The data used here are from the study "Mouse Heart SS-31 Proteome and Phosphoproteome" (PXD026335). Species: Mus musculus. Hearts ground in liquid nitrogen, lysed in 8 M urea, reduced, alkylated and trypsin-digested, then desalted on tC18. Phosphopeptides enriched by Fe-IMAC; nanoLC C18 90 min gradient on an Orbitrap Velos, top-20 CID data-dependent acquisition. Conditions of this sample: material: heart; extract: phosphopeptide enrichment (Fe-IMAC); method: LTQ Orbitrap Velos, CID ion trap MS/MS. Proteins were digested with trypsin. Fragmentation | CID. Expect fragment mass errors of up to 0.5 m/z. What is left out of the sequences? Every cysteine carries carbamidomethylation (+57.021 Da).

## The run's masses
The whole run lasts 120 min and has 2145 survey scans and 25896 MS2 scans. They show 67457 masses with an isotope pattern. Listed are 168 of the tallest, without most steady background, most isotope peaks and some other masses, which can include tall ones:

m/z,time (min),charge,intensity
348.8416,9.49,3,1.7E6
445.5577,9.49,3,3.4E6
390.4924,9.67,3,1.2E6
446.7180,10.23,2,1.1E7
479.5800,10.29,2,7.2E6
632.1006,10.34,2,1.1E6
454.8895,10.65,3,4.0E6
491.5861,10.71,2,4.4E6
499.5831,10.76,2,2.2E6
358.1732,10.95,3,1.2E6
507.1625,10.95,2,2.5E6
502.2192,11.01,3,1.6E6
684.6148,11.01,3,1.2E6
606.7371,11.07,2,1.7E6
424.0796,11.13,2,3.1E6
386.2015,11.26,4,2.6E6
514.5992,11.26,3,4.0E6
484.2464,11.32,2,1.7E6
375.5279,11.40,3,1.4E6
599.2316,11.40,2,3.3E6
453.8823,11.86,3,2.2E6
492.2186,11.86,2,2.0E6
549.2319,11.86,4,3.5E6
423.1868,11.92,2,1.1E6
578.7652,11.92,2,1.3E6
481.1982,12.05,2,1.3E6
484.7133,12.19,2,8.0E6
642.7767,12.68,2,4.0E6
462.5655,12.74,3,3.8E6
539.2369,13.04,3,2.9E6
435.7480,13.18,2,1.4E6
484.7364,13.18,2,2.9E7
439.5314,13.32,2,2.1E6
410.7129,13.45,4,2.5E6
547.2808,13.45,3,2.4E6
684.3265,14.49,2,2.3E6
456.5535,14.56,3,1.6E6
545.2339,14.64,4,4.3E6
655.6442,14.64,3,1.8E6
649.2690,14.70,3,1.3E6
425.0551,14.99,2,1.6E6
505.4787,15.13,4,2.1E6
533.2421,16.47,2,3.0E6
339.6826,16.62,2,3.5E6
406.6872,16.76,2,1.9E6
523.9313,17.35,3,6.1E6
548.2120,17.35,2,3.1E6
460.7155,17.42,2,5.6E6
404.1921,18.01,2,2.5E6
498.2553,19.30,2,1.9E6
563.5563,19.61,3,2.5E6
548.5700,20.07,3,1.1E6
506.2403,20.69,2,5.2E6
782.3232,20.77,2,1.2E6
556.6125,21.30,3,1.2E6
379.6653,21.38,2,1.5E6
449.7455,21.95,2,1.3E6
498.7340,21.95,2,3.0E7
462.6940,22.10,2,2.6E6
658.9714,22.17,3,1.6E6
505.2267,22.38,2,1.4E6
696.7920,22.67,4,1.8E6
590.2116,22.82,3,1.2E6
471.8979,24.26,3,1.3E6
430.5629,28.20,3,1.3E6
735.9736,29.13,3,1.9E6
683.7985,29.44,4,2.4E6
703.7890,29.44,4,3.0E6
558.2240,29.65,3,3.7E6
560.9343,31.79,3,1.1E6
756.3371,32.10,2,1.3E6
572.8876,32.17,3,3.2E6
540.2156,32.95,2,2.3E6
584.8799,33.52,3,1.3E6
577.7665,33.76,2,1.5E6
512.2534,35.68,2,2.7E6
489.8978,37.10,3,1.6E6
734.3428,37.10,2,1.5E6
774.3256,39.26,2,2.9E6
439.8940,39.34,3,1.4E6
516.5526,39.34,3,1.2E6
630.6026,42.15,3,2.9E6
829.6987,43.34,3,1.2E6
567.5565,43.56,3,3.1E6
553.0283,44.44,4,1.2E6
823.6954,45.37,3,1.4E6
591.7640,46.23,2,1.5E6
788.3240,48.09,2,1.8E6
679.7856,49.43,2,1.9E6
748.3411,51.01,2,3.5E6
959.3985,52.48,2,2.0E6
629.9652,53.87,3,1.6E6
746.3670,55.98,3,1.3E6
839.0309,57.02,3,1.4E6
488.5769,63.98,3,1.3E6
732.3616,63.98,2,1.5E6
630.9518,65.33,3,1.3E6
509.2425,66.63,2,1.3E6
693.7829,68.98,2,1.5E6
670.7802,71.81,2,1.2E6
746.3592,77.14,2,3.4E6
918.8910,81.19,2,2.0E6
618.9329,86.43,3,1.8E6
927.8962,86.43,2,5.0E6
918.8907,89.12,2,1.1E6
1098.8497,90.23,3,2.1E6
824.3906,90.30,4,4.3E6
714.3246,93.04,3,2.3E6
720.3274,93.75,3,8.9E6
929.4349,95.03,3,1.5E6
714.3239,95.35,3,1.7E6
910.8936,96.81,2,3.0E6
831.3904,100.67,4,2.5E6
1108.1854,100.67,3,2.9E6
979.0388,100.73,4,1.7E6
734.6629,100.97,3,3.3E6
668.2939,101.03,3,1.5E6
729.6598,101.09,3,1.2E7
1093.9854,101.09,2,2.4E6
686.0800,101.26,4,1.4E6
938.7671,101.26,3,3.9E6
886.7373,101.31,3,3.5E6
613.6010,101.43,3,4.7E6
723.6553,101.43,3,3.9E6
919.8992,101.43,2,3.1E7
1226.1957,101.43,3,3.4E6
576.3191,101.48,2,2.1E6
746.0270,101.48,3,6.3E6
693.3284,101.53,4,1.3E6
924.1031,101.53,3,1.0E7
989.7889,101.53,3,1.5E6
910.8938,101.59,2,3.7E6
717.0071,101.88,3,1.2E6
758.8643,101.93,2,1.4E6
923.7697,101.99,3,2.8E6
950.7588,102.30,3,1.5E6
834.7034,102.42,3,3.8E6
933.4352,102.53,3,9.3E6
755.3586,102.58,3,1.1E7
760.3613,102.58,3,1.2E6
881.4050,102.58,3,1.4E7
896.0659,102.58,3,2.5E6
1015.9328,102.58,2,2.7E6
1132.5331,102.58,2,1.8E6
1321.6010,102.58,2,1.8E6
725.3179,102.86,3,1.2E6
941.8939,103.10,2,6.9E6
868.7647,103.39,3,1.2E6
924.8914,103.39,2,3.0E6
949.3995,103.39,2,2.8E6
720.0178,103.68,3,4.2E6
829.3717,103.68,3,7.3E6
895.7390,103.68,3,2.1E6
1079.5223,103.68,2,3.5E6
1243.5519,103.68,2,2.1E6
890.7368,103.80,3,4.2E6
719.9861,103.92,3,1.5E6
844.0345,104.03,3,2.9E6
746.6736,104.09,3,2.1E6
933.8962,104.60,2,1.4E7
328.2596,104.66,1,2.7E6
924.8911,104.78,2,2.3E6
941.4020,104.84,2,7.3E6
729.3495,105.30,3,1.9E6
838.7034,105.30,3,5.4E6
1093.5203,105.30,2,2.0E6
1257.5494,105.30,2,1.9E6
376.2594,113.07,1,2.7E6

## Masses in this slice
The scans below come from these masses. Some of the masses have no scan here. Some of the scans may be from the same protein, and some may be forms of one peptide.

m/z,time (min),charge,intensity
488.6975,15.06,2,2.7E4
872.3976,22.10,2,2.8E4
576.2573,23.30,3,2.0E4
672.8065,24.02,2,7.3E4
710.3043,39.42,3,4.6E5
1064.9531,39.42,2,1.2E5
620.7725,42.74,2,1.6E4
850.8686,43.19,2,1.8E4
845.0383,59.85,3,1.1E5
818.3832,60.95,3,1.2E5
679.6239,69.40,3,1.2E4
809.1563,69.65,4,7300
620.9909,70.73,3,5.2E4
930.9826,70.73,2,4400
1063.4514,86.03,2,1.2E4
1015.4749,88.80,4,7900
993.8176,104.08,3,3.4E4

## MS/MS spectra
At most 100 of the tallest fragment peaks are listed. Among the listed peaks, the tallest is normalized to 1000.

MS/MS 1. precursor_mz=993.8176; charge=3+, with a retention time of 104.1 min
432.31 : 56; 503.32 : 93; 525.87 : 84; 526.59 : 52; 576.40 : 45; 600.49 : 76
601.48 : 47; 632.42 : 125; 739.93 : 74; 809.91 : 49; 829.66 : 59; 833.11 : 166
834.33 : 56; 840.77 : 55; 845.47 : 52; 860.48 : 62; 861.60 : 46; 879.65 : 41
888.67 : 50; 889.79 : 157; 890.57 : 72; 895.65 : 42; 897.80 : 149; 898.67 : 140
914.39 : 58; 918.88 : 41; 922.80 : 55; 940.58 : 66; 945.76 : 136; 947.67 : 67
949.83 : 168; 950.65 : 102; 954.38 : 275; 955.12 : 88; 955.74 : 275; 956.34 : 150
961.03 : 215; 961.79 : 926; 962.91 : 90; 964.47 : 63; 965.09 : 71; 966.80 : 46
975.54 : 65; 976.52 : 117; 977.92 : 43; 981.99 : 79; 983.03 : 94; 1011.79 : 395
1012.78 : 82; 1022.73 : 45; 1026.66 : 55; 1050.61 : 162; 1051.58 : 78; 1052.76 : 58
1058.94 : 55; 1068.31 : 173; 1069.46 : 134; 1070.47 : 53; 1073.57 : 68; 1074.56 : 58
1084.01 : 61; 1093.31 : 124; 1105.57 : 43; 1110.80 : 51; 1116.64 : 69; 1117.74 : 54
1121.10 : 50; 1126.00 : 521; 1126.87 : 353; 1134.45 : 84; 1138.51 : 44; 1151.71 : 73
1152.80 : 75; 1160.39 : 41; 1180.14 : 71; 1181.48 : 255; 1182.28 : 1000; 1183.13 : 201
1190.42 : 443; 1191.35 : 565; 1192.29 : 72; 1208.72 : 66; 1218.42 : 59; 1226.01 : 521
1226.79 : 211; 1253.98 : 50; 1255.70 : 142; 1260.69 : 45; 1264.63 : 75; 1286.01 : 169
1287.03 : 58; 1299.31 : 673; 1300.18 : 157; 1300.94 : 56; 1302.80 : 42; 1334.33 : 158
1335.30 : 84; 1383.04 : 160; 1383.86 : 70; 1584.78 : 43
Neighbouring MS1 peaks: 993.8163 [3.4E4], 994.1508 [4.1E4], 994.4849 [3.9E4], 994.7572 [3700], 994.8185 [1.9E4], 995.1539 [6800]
Peak identities: 503.32 -> y4, 1050.61 -> y9, 525.87 -> y9^2, 1151.71 -> y10, 1264.63 -> y11, 739.93 -> y13^2, 833.11 -> y15^2, 897.80 -> y16^2, 1011.79 -> y18^2, 1068.31 -> y19^2, 1126.00 -> y20^2, 1190.42 -> y21^2, 1226.01 -> y22^2, 1299.31 -> y23^2, 1383.04 -> y24^2, 1073.57 -> b9, 1121.10 -> b20^2, 432.31 -> b4-98, 632.42 -> b6-98, 860.48 -> b8-98, 975.54 -> b9-98, 956.34 -> b17-18^2, 965.09 -> b18-98^2, 954.38 -> y17^2 or y25-18^3, 1051.58 -> y9 isotope, 1074.56 -> b9 isotope
Interpretation: TNS(ph)FAEDLDLEGETLLTPITHVSQLR
Assignment confidence: tentative
Other contenders: T(ph)NSFAEDLDLEGETLLTPITHVSQLR - tentative
The fragments leave the site open.
Source protein: Potassium voltage-gated channel subfamily KQT member 1 (Kcnq1, P97414)

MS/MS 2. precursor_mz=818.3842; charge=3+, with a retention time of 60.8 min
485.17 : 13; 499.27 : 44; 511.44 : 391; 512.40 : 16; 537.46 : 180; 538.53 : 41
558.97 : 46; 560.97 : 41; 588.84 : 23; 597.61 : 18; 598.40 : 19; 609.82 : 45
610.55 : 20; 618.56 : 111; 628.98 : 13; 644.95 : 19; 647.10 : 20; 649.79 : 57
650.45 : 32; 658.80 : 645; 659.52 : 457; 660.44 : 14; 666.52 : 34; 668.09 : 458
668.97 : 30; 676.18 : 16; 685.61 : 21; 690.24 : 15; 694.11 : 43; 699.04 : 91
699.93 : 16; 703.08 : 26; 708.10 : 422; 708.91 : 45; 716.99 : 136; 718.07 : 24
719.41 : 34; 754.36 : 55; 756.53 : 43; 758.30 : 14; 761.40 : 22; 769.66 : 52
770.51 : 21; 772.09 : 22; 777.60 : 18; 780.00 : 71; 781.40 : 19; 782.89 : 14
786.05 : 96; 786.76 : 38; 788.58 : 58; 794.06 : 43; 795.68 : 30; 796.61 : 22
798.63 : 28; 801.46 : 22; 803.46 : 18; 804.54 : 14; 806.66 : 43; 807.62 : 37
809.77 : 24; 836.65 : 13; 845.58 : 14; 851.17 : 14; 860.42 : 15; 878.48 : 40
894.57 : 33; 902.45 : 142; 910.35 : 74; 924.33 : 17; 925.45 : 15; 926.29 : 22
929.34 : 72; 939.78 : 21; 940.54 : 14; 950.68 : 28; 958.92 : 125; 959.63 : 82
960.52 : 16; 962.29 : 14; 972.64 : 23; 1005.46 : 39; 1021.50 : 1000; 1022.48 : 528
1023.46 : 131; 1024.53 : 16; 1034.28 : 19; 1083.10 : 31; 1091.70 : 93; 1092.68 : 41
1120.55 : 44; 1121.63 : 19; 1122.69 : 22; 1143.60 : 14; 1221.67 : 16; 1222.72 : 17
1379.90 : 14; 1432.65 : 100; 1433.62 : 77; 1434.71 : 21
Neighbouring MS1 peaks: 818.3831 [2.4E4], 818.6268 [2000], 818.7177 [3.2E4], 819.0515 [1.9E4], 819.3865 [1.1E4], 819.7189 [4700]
Peak identities: 537.46 -> y5, 1021.50 -> y9, 511.44 -> y9^2, 1120.55 -> y10, 788.58 -> y15^2, 694.11 -> b6, 878.48 -> b8, 1432.65 -> b14, 716.99 -> b14^2, 894.57 -> b17^2, 1091.70 -> b21^2, 499.27 -> b5-98, 618.56 -> b13-98^2, 668.09 -> b14-98^2, 708.10 -> b14-18^2, 958.92 -> b18^2 or b19-98^2, 786.05 -> parent-98^3, 538.53 -> y5 isotope, 1022.48 -> y9 isotope, 1121.63 -> y10 isotope, 1433.62 -> b14 isotope
Interpretation: RSDS(ph)APPSPVSATVPEEEPPAPR
Assignment confidence: tentative
Other contenders: RS(ph)DSAPPSPVSATVPEEEPPAPR - tentative; RSDSAPPS(ph)PVSATVPEEEPPAPR - speculative
The fragments leave the site open.
Source protein: Junctophilin-2 (Jph2, Q9ET78)

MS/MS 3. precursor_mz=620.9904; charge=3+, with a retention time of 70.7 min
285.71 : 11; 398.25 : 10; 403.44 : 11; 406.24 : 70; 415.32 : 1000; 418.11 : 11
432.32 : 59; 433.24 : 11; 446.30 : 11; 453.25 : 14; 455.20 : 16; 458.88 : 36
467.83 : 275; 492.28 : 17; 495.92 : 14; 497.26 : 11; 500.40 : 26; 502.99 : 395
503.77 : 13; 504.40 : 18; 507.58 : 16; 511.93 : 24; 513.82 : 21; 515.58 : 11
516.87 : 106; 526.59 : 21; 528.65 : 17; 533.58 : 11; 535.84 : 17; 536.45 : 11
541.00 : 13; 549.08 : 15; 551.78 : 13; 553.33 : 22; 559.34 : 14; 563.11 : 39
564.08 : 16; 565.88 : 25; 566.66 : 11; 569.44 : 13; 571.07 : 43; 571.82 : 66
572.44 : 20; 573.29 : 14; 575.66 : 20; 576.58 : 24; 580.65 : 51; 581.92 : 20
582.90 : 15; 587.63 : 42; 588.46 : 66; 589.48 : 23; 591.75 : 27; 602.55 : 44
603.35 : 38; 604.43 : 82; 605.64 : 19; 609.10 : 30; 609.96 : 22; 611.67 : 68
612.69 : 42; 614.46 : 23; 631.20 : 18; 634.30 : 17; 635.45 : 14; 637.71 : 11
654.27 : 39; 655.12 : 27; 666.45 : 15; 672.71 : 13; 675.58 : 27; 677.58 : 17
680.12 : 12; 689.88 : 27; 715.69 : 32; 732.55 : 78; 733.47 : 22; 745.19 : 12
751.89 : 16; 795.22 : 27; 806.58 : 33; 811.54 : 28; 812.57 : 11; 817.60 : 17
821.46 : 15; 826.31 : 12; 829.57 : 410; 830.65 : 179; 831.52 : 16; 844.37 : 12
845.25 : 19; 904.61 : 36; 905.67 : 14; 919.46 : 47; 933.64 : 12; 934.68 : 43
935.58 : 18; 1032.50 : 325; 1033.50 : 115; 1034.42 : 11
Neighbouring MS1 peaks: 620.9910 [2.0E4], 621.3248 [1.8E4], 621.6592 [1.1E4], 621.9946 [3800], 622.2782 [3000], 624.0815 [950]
Peak identities: 432.32 -> y4, 502.99 -> y5, 604.43 -> y6, 675.58 -> y7, 732.55 -> y8, 829.57 -> y9, 415.32 -> y9^2, 500.40 -> y11^2, 919.46 -> b9, 1032.50 -> b10, 516.87 -> b10^2, 934.68 -> b10-98, 467.83 -> b10-98^2, 580.65 -> b13-98^2, 795.22 -> b18-98^2, 433.24 -> y4 isotope, 830.65 -> y9 isotope, 935.58 -> b10-98 isotope, 1033.50 -> b10 isotope
Interpretation: VKS(ph)PLGAEGIPGATAGLSR
Assignment confidence: firm
Source protein: Myosin XVIIIb (Myo18b, E9PV66)

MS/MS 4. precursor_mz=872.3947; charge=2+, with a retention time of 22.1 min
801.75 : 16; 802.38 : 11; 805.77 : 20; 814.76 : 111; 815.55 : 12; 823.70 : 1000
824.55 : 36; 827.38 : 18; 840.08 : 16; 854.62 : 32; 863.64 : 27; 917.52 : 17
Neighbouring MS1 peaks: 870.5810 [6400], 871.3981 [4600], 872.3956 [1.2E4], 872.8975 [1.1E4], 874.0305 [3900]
Peak identities: 823.70 -> parent-98^2, 863.64 -> parent-18^2
Interpretation: RLSS(ph)TSDIEEKENR
Assignment confidence: speculative
Other contenders: RLS(ph)STSDIEEKENR - speculative; RLSSTS(ph)DIEEKENR - speculative; RLSST(ph)SDIEEKENR - speculative
The fragments leave the site open.
Source protein: Protein phosphatase 1 regulatory subunit 12B (Ppp1r12b, Q8BG95), if the peptide is right

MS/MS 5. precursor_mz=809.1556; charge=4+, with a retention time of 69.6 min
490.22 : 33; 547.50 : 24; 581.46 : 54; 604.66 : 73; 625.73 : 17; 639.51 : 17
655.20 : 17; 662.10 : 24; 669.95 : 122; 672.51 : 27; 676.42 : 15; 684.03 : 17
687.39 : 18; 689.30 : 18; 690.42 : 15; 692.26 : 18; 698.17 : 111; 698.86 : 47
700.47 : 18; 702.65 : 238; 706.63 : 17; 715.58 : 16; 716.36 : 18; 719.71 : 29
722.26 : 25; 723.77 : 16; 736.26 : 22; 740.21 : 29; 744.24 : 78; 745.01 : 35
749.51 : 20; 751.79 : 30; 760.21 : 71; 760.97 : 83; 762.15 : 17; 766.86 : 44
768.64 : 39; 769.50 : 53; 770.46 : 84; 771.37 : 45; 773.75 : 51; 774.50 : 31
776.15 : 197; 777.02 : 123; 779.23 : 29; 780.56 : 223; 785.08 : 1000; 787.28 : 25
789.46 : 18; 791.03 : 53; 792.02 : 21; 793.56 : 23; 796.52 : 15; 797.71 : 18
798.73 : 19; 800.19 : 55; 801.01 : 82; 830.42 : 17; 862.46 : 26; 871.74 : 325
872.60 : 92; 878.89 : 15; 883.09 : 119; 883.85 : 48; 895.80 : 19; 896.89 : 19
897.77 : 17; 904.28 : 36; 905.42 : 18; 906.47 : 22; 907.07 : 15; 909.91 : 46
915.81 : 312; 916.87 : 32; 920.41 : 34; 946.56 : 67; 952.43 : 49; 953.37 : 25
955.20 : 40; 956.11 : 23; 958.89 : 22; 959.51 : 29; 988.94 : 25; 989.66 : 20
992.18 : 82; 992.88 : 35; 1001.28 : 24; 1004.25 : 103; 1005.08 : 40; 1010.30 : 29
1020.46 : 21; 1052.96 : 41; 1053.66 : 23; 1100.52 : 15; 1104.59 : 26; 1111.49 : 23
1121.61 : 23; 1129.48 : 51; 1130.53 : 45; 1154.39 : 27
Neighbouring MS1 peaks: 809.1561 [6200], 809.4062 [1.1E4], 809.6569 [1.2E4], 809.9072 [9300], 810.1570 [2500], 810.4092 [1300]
Peak identities: 871.74 -> y16^2, 702.65 -> y19^3, 915.81 -> y25^3, 992.18 -> y27^3, 490.22 -> b4, 770.46 -> y14-18^2, 698.17 -> b13-98^2, 669.95 -> y19-98^3 or y18^3, 883.09 -> y25-98^3 or y24^3, 1004.25 -> y19-98^2 or y18^2, 785.08 -> parent-98^4
Interpretation: YPTQPDKPTTPVS(ph)PSASRPSLYTGSHLLR
Assignment confidence: fair
Other contenders: YPTQPDKPTTPVSPSASRPSLYTGS(ph)HLLR - speculative; YPTQPDKPTTPVSPSASRPS(ph)LYTGSHLLR - speculative
The fragments leave the site open.
Source protein: Protein phosphatase 1 regulatory subunit 12B (Ppp1r12b, Q8BG95)

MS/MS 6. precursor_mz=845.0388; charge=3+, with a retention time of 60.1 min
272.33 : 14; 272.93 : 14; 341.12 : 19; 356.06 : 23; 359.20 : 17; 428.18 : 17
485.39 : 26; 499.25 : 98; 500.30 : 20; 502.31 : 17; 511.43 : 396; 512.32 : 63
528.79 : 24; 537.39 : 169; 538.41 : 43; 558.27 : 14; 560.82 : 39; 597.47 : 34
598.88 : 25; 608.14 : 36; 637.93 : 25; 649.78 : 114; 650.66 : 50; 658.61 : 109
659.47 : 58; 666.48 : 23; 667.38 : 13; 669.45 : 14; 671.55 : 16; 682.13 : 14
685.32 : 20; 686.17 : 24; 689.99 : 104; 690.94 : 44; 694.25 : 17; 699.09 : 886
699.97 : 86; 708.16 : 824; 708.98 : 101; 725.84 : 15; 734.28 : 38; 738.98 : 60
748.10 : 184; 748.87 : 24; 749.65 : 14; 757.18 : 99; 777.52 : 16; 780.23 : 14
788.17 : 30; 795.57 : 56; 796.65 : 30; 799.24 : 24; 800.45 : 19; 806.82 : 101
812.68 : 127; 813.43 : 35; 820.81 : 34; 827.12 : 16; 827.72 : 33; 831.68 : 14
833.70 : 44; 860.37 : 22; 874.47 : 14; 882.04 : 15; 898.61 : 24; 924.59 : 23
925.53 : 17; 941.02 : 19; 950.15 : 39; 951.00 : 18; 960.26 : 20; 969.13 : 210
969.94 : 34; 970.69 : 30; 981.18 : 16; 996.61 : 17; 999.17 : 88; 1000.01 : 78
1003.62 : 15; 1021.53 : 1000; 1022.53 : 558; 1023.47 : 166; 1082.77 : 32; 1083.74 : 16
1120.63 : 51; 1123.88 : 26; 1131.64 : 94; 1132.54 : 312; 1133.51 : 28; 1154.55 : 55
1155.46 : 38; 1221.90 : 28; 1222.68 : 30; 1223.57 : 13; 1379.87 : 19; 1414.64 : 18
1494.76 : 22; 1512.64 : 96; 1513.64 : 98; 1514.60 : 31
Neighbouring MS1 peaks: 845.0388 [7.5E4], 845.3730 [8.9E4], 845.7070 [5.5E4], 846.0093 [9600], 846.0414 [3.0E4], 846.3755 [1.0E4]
Peak identities: 537.39 -> y5, 666.48 -> y6, 795.57 -> y7, 924.59 -> y8, 1021.53 -> y9, 511.43 -> y9^2, 1120.63 -> y10, 560.82 -> y10^2, 969.13 -> y18^2, 1154.55 -> b10, 1512.64 -> b14, 757.18 -> b14^2, 999.17 -> b18^2, 1131.64 -> b21^2, 499.25 -> b5-98, 860.37 -> b8-98, 608.14 -> b12-98^2, 658.61 -> b13-98^2, 1414.64 -> b14-98, 708.16 -> b14-98^2, 748.10 -> b14-18^2, 820.81 -> b16-98^2, 950.15 -> b18-98^2, 1082.77 -> b21-98^2, 812.68 -> parent-98^3, 500.30 -> b5-98 isotope, 538.41 -> y5 isotope, 667.38 -> y6 isotope, 796.65 -> y7 isotope, 925.53 -> y8 isotope, 1022.53 -> y9 isotope, 1155.46 -> b10 isotope, 1513.64 -> b14 isotope
Interpretation: RSDS(ph)APPS(ph)PVSATVPEEEPPAPR
Assignment confidence: fair
Other contenders: RS(ph)DSAPPS(ph)PVSATVPEEEPPAPR - speculative
The fragments leave the site open.
Source protein: Junctophilin-2 (Jph2, Q9ET78)

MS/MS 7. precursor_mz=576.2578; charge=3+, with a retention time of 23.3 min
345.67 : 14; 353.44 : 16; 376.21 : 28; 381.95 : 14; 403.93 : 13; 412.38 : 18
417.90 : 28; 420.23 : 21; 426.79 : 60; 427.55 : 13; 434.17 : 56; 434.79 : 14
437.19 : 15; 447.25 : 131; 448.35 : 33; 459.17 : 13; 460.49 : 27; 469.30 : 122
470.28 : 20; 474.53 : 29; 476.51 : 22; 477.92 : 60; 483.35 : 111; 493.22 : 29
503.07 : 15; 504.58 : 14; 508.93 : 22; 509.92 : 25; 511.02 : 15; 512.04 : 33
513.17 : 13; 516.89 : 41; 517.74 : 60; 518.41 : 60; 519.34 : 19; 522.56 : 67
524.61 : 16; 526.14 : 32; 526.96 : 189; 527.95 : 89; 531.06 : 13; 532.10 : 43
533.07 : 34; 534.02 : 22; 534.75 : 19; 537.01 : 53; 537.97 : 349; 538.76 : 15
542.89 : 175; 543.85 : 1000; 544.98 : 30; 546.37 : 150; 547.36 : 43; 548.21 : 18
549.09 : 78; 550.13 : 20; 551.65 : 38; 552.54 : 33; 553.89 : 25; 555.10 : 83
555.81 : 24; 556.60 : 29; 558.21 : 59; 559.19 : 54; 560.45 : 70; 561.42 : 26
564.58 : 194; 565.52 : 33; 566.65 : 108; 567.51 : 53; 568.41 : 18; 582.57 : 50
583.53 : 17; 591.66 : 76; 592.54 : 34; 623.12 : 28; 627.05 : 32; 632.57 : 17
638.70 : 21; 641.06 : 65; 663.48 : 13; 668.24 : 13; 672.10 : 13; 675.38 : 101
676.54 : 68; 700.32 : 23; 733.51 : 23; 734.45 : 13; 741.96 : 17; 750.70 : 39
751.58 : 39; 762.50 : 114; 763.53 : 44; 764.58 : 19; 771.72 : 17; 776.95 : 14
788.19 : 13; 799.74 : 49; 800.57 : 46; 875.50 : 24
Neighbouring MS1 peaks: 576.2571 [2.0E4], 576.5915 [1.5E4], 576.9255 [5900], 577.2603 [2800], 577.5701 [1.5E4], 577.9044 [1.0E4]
Peak identities: 376.21 -> y3, 447.25 -> y4, 546.37 -> y5, 675.38 -> y6, 762.50 -> y7, 875.50 -> y8, 483.35 -> b8^2, 526.96 -> b9^2, 477.92 -> b9-98^2, 543.85 -> parent-98^3, 448.35 -> y4 isotope, 547.36 -> y5 isotope, 763.53 -> y7 isotope
Interpretation: KTGS(ph)HNM(ox)LSEVANSR
Assignment confidence: good
Other contenders: KT(ph)GSHNM(ox)LSEVANSR - speculative
The fragments leave the site open.
Source protein: Protein phosphatase 1 regulatory subunit 12B (Ppp1r12b, Q8BG95)

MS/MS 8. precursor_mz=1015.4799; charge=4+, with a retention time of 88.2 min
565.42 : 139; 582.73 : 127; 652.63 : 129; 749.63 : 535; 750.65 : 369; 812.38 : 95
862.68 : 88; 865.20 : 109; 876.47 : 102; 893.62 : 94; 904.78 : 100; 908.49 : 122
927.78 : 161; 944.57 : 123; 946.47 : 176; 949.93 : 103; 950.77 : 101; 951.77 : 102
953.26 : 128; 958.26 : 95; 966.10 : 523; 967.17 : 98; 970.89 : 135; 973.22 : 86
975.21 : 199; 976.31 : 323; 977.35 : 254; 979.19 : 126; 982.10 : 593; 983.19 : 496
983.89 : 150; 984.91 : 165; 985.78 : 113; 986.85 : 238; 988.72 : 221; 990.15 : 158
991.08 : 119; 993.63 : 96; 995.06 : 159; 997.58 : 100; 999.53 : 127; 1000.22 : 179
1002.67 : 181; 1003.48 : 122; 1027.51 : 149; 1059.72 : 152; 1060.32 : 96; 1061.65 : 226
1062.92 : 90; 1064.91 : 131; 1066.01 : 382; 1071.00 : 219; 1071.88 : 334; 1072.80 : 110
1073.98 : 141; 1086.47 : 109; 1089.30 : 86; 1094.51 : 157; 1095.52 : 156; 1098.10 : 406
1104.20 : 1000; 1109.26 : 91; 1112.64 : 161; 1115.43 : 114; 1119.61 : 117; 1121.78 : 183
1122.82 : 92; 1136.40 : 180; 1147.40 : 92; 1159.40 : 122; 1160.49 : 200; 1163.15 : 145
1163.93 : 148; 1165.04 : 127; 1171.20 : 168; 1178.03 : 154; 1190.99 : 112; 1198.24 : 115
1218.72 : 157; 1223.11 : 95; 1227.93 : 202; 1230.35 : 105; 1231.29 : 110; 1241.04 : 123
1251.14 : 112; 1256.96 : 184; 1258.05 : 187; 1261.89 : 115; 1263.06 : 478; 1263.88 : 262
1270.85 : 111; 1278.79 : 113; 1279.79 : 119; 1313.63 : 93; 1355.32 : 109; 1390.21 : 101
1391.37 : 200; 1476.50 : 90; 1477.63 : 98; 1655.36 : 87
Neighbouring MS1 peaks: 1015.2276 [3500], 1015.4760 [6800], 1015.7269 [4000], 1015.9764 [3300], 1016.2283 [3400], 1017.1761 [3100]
Peak identities: 565.42 -> y5, 749.63 -> y7, 862.68 -> y8, 1278.79 -> y12, 944.57 -> y19^2, 1089.30 -> b9, 1270.85 -> b23^2, 1390.21 -> b26^2, 1066.01 -> b30^3, 1071.88 -> b20-98^2, 1178.03 -> b22-98^2
Interpretation: S(ph)PLRTS(ph)LSSLRSEHSNGTVAPDSPAADGPM(ox)LPSPPVPR as its M+2 isotope
Assignment confidence: speculative
Other contenders: S(ph)PLRTSLSSLRSEHS(ph)NGTVAPDSPAADGPM(ox)LPSPPVPR as its M+2 isotope - speculative; S(ph)PLRTSLS(ph)SLRSEHSNGTVAPDSPAADGPM(ox)LPSPPVPR as its M+2 isotope - speculative; S(ph)PLRTSLSSLRS(ph)EHSNGTVAPDSPAADGPM(ox)LPSPPVPR as its M+2 isotope - speculative
The fragments leave the site open.
Source protein: Junctophilin-2 (Jph2, Q9ET78), if the peptide is right

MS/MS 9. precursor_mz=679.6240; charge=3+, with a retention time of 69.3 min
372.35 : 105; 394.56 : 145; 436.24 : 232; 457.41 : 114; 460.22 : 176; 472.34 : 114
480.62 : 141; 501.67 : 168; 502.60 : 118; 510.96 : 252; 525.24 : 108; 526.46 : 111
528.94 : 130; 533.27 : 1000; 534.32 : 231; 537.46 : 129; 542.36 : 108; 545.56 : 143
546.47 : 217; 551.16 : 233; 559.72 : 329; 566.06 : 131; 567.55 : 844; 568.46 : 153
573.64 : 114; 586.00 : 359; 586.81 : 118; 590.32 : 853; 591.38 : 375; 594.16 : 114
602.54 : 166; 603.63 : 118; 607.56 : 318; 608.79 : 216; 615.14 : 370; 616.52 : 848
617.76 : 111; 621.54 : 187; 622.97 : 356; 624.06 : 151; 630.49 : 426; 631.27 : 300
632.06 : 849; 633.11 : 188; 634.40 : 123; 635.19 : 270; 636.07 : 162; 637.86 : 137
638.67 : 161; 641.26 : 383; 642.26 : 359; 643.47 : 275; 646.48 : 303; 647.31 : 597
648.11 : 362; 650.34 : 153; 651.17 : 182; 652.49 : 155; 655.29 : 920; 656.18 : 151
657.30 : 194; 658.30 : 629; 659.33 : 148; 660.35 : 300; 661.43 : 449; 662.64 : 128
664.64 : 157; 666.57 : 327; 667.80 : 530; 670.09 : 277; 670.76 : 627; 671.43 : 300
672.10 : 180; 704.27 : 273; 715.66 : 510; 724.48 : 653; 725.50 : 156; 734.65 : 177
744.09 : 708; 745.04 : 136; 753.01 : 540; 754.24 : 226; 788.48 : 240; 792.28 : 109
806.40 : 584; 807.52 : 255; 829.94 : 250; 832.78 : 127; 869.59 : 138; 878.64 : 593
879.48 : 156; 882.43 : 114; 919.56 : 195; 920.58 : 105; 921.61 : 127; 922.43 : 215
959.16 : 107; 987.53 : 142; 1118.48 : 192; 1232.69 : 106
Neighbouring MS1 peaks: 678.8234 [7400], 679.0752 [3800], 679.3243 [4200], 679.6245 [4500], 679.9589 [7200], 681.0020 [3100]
Peak identities: 436.24 -> y3, 533.27 -> y4, 590.32 -> y5, 806.40 -> y7, 919.56 -> y8, 542.36 -> b4, 1118.48 -> b9, 559.72 -> b9^2, 616.52 -> b10^2, 724.48 -> b12^2, 753.01 -> b13^2, 525.24 -> b4-17, 510.96 -> b9-98^2, 567.55 -> b10-98^2, 632.06 -> b11-98^2, 647.31 -> parent-98^3, 534.32 -> y4 isotope, 591.38 -> y5 isotope, 807.52 -> y7 isotope, 920.58 -> y8 isotope
Interpretation: T(ph)RFGSCESLLESGPCTR
Assignment confidence: tentative
Other contenders: TRFGSCES(ph)LLESGPCTR - speculative; TRFGS(ph)CESLLESGPCTR - speculative
The fragments leave the site open.
Source protein: Myosin XVIIIb (Myo18b, E9PV66)

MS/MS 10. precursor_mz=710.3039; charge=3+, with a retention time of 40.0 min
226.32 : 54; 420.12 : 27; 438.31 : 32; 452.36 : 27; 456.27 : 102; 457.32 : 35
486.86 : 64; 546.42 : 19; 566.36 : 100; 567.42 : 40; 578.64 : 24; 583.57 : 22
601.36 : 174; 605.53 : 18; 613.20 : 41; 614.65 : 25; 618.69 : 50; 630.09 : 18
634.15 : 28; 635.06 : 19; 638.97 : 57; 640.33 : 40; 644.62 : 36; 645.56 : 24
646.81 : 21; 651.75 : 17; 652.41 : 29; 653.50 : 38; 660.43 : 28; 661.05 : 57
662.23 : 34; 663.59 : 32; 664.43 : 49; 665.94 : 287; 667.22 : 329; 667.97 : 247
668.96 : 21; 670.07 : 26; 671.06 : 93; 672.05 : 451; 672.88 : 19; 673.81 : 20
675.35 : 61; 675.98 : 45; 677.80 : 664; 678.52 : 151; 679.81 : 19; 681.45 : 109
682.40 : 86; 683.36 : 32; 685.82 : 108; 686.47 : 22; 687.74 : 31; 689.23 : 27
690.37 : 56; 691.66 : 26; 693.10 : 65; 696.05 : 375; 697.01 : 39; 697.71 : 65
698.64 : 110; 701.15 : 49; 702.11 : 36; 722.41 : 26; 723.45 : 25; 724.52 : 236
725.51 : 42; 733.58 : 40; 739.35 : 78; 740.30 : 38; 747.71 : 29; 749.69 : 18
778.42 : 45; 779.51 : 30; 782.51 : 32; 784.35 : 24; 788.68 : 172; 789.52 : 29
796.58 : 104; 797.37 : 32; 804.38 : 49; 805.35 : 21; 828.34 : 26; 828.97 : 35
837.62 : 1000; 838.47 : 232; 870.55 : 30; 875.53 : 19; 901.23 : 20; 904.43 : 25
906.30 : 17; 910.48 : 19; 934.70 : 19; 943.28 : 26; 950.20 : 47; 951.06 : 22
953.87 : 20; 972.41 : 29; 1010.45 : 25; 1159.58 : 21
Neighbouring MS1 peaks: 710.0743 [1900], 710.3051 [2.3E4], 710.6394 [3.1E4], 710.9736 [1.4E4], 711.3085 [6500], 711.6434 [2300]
Peak identities: 566.36 -> y5, 804.38 -> y7, 667.22 -> y12^2, 696.05 -> y13^2, 724.52 -> y14^2, 837.62 -> y16^2, 456.27 -> b4, 739.35 -> b7, 796.58 -> b8, 646.81 -> y13-98^2, 675.35 -> y14-98^2, 778.42 -> b8-18, 788.68 -> y16-98^2 or y15^2, 677.80 -> parent-98^3, 457.32 -> b4 isotope, 567.42 -> y5 isotope, 740.30 -> b7 isotope, 805.35 -> y7 isotope
Interpretation: ETPQPEGGPPS(ph)PAGT(ph)PPQPK
Assignment confidence: firm
Source protein: Junctophilin-2 (Jph2, Q9ET78)

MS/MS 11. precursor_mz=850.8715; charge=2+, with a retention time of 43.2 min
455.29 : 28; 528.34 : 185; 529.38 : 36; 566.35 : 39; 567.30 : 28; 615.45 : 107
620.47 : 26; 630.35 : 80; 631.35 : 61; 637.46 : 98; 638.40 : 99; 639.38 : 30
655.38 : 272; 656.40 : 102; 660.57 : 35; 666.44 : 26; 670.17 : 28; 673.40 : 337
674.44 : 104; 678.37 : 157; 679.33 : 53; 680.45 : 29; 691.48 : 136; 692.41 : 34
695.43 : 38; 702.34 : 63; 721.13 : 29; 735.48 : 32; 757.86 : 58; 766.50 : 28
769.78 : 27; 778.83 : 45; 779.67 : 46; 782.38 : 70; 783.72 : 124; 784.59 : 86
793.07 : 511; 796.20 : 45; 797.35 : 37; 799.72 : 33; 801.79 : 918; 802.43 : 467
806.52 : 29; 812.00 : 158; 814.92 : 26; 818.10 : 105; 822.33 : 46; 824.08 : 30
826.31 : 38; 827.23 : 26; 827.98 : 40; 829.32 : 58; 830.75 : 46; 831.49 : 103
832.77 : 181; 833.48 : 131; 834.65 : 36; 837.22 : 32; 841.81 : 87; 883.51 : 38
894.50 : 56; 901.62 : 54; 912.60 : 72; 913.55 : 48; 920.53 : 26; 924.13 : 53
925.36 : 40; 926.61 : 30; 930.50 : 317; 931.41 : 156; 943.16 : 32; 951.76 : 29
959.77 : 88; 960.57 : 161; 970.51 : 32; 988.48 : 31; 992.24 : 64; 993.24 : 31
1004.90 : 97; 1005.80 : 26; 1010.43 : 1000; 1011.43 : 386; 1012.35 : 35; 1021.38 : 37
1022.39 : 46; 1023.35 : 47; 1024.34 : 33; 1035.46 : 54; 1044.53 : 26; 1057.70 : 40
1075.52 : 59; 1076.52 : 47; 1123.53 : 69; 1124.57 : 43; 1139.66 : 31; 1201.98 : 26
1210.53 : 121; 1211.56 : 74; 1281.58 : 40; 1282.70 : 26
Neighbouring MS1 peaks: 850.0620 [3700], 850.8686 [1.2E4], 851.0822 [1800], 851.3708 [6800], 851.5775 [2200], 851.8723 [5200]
Peak identities: 528.34 -> y4, 695.43 -> y5, 782.38 -> y6, 1010.43 -> y8, 1123.53 -> y9, 1210.53 -> y10, 1281.58 -> y11, 691.48 -> b8, 678.37 -> y5-17, 912.60 -> y8-98, 673.40 -> b8-18, 988.48 -> b11-18, 1075.52 -> b12-98, 801.79 -> parent-98^2, 841.81 -> parent-18^2, 529.38 -> y4 isotope, 674.44 -> b8-18 isotope, 679.33 -> y5-17 isotope, 692.41 -> b8 isotope, 1011.43 -> y8 isotope, 1076.52 -> b12-98 isotope, 1124.57 -> y9 isotope, 1211.56 -> y10 isotope, 1282.70 -> y11 isotope
Interpretation: GSSSTASLPMSS(ph)PQQR
Assignment confidence: fair
Other contenders: GSSSTASLPMS(ph)SPQQR - speculative
The fragments leave the site open.
Source protein: Popeye domain-containing protein 1 (Popdc1, Q9ES83)

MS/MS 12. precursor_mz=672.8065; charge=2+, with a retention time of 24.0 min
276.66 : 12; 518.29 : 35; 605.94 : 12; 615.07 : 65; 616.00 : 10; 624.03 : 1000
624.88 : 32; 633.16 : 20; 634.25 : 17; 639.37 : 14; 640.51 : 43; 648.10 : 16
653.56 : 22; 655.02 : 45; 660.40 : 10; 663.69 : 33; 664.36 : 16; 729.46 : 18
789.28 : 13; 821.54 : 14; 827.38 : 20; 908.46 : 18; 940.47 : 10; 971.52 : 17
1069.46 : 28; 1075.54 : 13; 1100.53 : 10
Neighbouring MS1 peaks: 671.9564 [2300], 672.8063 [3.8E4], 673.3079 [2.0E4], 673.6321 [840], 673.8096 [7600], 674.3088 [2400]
Peak identities: 518.29 -> y4, 827.38 -> b7, 940.47 -> b8, 1069.46 -> b9, 729.46 -> b7-98, 971.52 -> b9-98, 1100.53 -> b10-98, 624.03 -> parent-98^2, 663.69 -> parent-18^2
Interpretation: RLS(ph)STSDIEEK
Assignment confidence: fair
Other contenders: RLSS(ph)TSDIEEK - speculative
The fragments leave the site open.
Source protein: Protein phosphatase 1 regulatory subunit 12B (Ppp1r12b, Q8BG95)

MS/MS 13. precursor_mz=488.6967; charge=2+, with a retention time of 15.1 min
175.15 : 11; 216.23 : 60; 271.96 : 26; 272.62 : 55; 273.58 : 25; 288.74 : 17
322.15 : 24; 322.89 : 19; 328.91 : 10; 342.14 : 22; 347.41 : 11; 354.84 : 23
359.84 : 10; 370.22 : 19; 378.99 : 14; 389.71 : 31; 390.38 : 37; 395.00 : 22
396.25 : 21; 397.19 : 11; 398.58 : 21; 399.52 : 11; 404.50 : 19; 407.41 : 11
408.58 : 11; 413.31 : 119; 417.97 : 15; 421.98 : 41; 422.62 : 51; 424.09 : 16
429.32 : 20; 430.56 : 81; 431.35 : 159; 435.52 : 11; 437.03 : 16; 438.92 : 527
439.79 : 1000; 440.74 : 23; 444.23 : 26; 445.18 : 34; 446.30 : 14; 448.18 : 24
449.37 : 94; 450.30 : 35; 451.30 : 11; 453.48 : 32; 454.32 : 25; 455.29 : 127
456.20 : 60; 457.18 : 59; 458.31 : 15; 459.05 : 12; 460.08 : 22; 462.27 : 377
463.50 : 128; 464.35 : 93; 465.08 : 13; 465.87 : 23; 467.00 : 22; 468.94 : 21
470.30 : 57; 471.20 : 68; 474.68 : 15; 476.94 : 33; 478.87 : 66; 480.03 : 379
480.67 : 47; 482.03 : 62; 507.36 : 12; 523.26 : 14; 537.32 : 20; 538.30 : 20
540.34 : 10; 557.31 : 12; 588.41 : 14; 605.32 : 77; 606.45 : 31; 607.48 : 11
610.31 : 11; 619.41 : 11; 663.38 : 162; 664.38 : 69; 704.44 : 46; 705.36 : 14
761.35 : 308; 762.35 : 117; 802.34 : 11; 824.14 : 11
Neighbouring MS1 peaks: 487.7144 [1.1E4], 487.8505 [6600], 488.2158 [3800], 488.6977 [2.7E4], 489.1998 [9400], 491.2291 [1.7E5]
Peak identities: 322.15 -> y2, 537.32 -> y4, 761.35 -> y6, 663.38 -> y6-98, 342.14 -> b4-98, 421.98 -> b4-18, 439.79 -> parent-98^2, 664.38 -> y6-98 isotope, 762.35 -> y6 isotope
Interpretation: SQGS(ph)SQFR
Assignment confidence: tentative
Other contenders: SQGSS(ph)QFR - speculative
The fragments leave the site open.
Source protein: Serine/threonine-protein phosphatase 2A 56 kDa regulatory subunit alpha isoform (Ppp2r5a, Q6PD03)

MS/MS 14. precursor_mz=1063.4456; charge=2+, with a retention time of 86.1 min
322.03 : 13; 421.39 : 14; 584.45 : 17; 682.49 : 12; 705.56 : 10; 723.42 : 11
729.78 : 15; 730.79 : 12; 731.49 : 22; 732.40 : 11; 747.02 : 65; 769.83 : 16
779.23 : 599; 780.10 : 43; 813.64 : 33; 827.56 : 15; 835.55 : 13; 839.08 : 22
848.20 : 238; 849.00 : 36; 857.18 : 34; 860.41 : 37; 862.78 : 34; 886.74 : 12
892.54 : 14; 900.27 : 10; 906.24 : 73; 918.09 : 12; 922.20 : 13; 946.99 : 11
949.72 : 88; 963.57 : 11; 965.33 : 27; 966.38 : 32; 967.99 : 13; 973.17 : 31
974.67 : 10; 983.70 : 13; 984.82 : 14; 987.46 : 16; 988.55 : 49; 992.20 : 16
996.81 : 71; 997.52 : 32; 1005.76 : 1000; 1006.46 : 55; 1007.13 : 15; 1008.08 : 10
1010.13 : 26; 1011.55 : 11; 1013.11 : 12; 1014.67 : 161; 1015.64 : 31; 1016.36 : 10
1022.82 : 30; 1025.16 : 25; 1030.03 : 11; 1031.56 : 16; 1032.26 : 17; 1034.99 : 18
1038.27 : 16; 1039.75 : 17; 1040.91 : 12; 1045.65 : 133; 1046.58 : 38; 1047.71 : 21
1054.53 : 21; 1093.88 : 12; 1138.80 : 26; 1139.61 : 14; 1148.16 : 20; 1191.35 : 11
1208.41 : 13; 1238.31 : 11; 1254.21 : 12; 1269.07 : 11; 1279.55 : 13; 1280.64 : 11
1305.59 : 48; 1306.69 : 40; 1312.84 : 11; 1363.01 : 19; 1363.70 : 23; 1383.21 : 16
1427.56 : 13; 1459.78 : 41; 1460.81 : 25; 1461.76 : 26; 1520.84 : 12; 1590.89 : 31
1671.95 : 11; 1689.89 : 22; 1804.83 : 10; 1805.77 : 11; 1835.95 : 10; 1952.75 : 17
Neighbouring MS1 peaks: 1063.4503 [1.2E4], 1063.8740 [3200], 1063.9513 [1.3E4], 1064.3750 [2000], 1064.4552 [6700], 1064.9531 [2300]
Peak identities: 731.49 -> y5, 860.41 -> y6, 988.55 -> y7, 1045.65 -> y8, 1305.59 -> y10, 1459.78 -> y12, 779.23 -> y13^2, 862.78 -> y14^2, 906.24 -> y15^2, 949.72 -> y16^2, 1005.76 -> y17^2, 813.64 -> y14-98^2, 857.18 -> y15-98^2, 723.42 -> b8-98, 1014.67 -> parent-98^2, 1054.53 -> parent-18^2, 732.40 -> y5 isotope, 1046.58 -> y8 isotope, 1306.69 -> y10 isotope, 1460.81 -> y12 isotope
Interpretation: DLSSS(ph)PPGPYGQEM(ox)YVFR
Assignment confidence: fair
Other contenders: DLSS(ph)SPPGPYGQEM(ox)YVFR - speculative
The fragments leave the site open.
Source protein: 5'-AMP-activated protein kinase subunit beta-2 (Prkab2, Q6PAM0)

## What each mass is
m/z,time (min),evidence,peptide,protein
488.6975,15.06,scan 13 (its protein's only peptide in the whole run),SQGS(ph)SQFR (site uncertain),Ppp2r5a (rests on one peptide)
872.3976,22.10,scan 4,RLSS(ph)TSDIEEKENR (only a guess),"Ppp1r12b, if the peptide is right"
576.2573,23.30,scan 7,KTGS(ph)HNM(ox)LSEVANSR (site uncertain),Ppp1r12b
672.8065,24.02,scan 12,RLS(ph)STSDIEEK (site uncertain),Ppp1r12b
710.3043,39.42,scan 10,ETPQPEGGPPS(ph)PAGT(ph)PPQPK,Jph2
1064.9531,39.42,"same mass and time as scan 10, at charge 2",ETPQPEGGPPS(ph)PAGT(ph)PPQPK,Jph2
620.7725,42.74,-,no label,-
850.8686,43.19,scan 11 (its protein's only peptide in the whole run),GSSSTASLPMSS(ph)PQQR (site uncertain),Popdc1 (rests on one peptide)
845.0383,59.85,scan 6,RSDS(ph)APPS(ph)PVSATVPEEEPPAPR (site uncertain),Jph2
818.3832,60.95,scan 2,RSDS(ph)APPSPVSATVPEEEPPAPR (site uncertain),Jph2
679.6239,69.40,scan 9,T(ph)RFGSCESLLESGPCTR (site uncertain),Myo18b
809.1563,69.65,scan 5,YPTQPDKPTTPVS(ph)PSASRPSLYTGSHLLR (site uncertain),Ppp1r12b
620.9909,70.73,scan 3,VKS(ph)PLGAEGIPGATAGLSR,Myo18b
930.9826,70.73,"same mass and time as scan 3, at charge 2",VKS(ph)PLGAEGIPGATAGLSR,Myo18b
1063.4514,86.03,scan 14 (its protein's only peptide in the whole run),DLSSS(ph)PPGPYGQEM(ox)YVFR (site uncertain),Prkab2 (rests on one peptide)
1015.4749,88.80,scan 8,S(ph)PLRTS(ph)LSSLRSEHSNGTVAPDSPAADGPM(ox)LPSPPVPR as its M+2 isotope (only a guess),"Jph2, if the peptide is right"
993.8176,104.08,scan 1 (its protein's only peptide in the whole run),TNS(ph)FAEDLDLEGETLLTPITHVSQLR (site uncertain),Kcnq1 (rests on one peptide)

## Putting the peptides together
- Scans 2, 6 and 10: 2 peptides of Junctophilin-2 (Jph2, Q9ET78). These scans cover residues 469-488 and 590-612 of its 696 residues. Scan 8 may belong here too.
- Scans 3 and 9: 2 peptides of Myosin XVIIIb (Myo18b, E9PV66). These scans cover residues 2347-2365 and 2389-2405 of its 2605 residues.
- Scans 5, 7 and 12: 3 peptides of Protein phosphatase 1 regulatory subunit 12B (Ppp1r12b, Q8BG95). These scans cover residues 443-457, 500-510 and 717-745 of its 976 residues. Scan 4 may belong here too.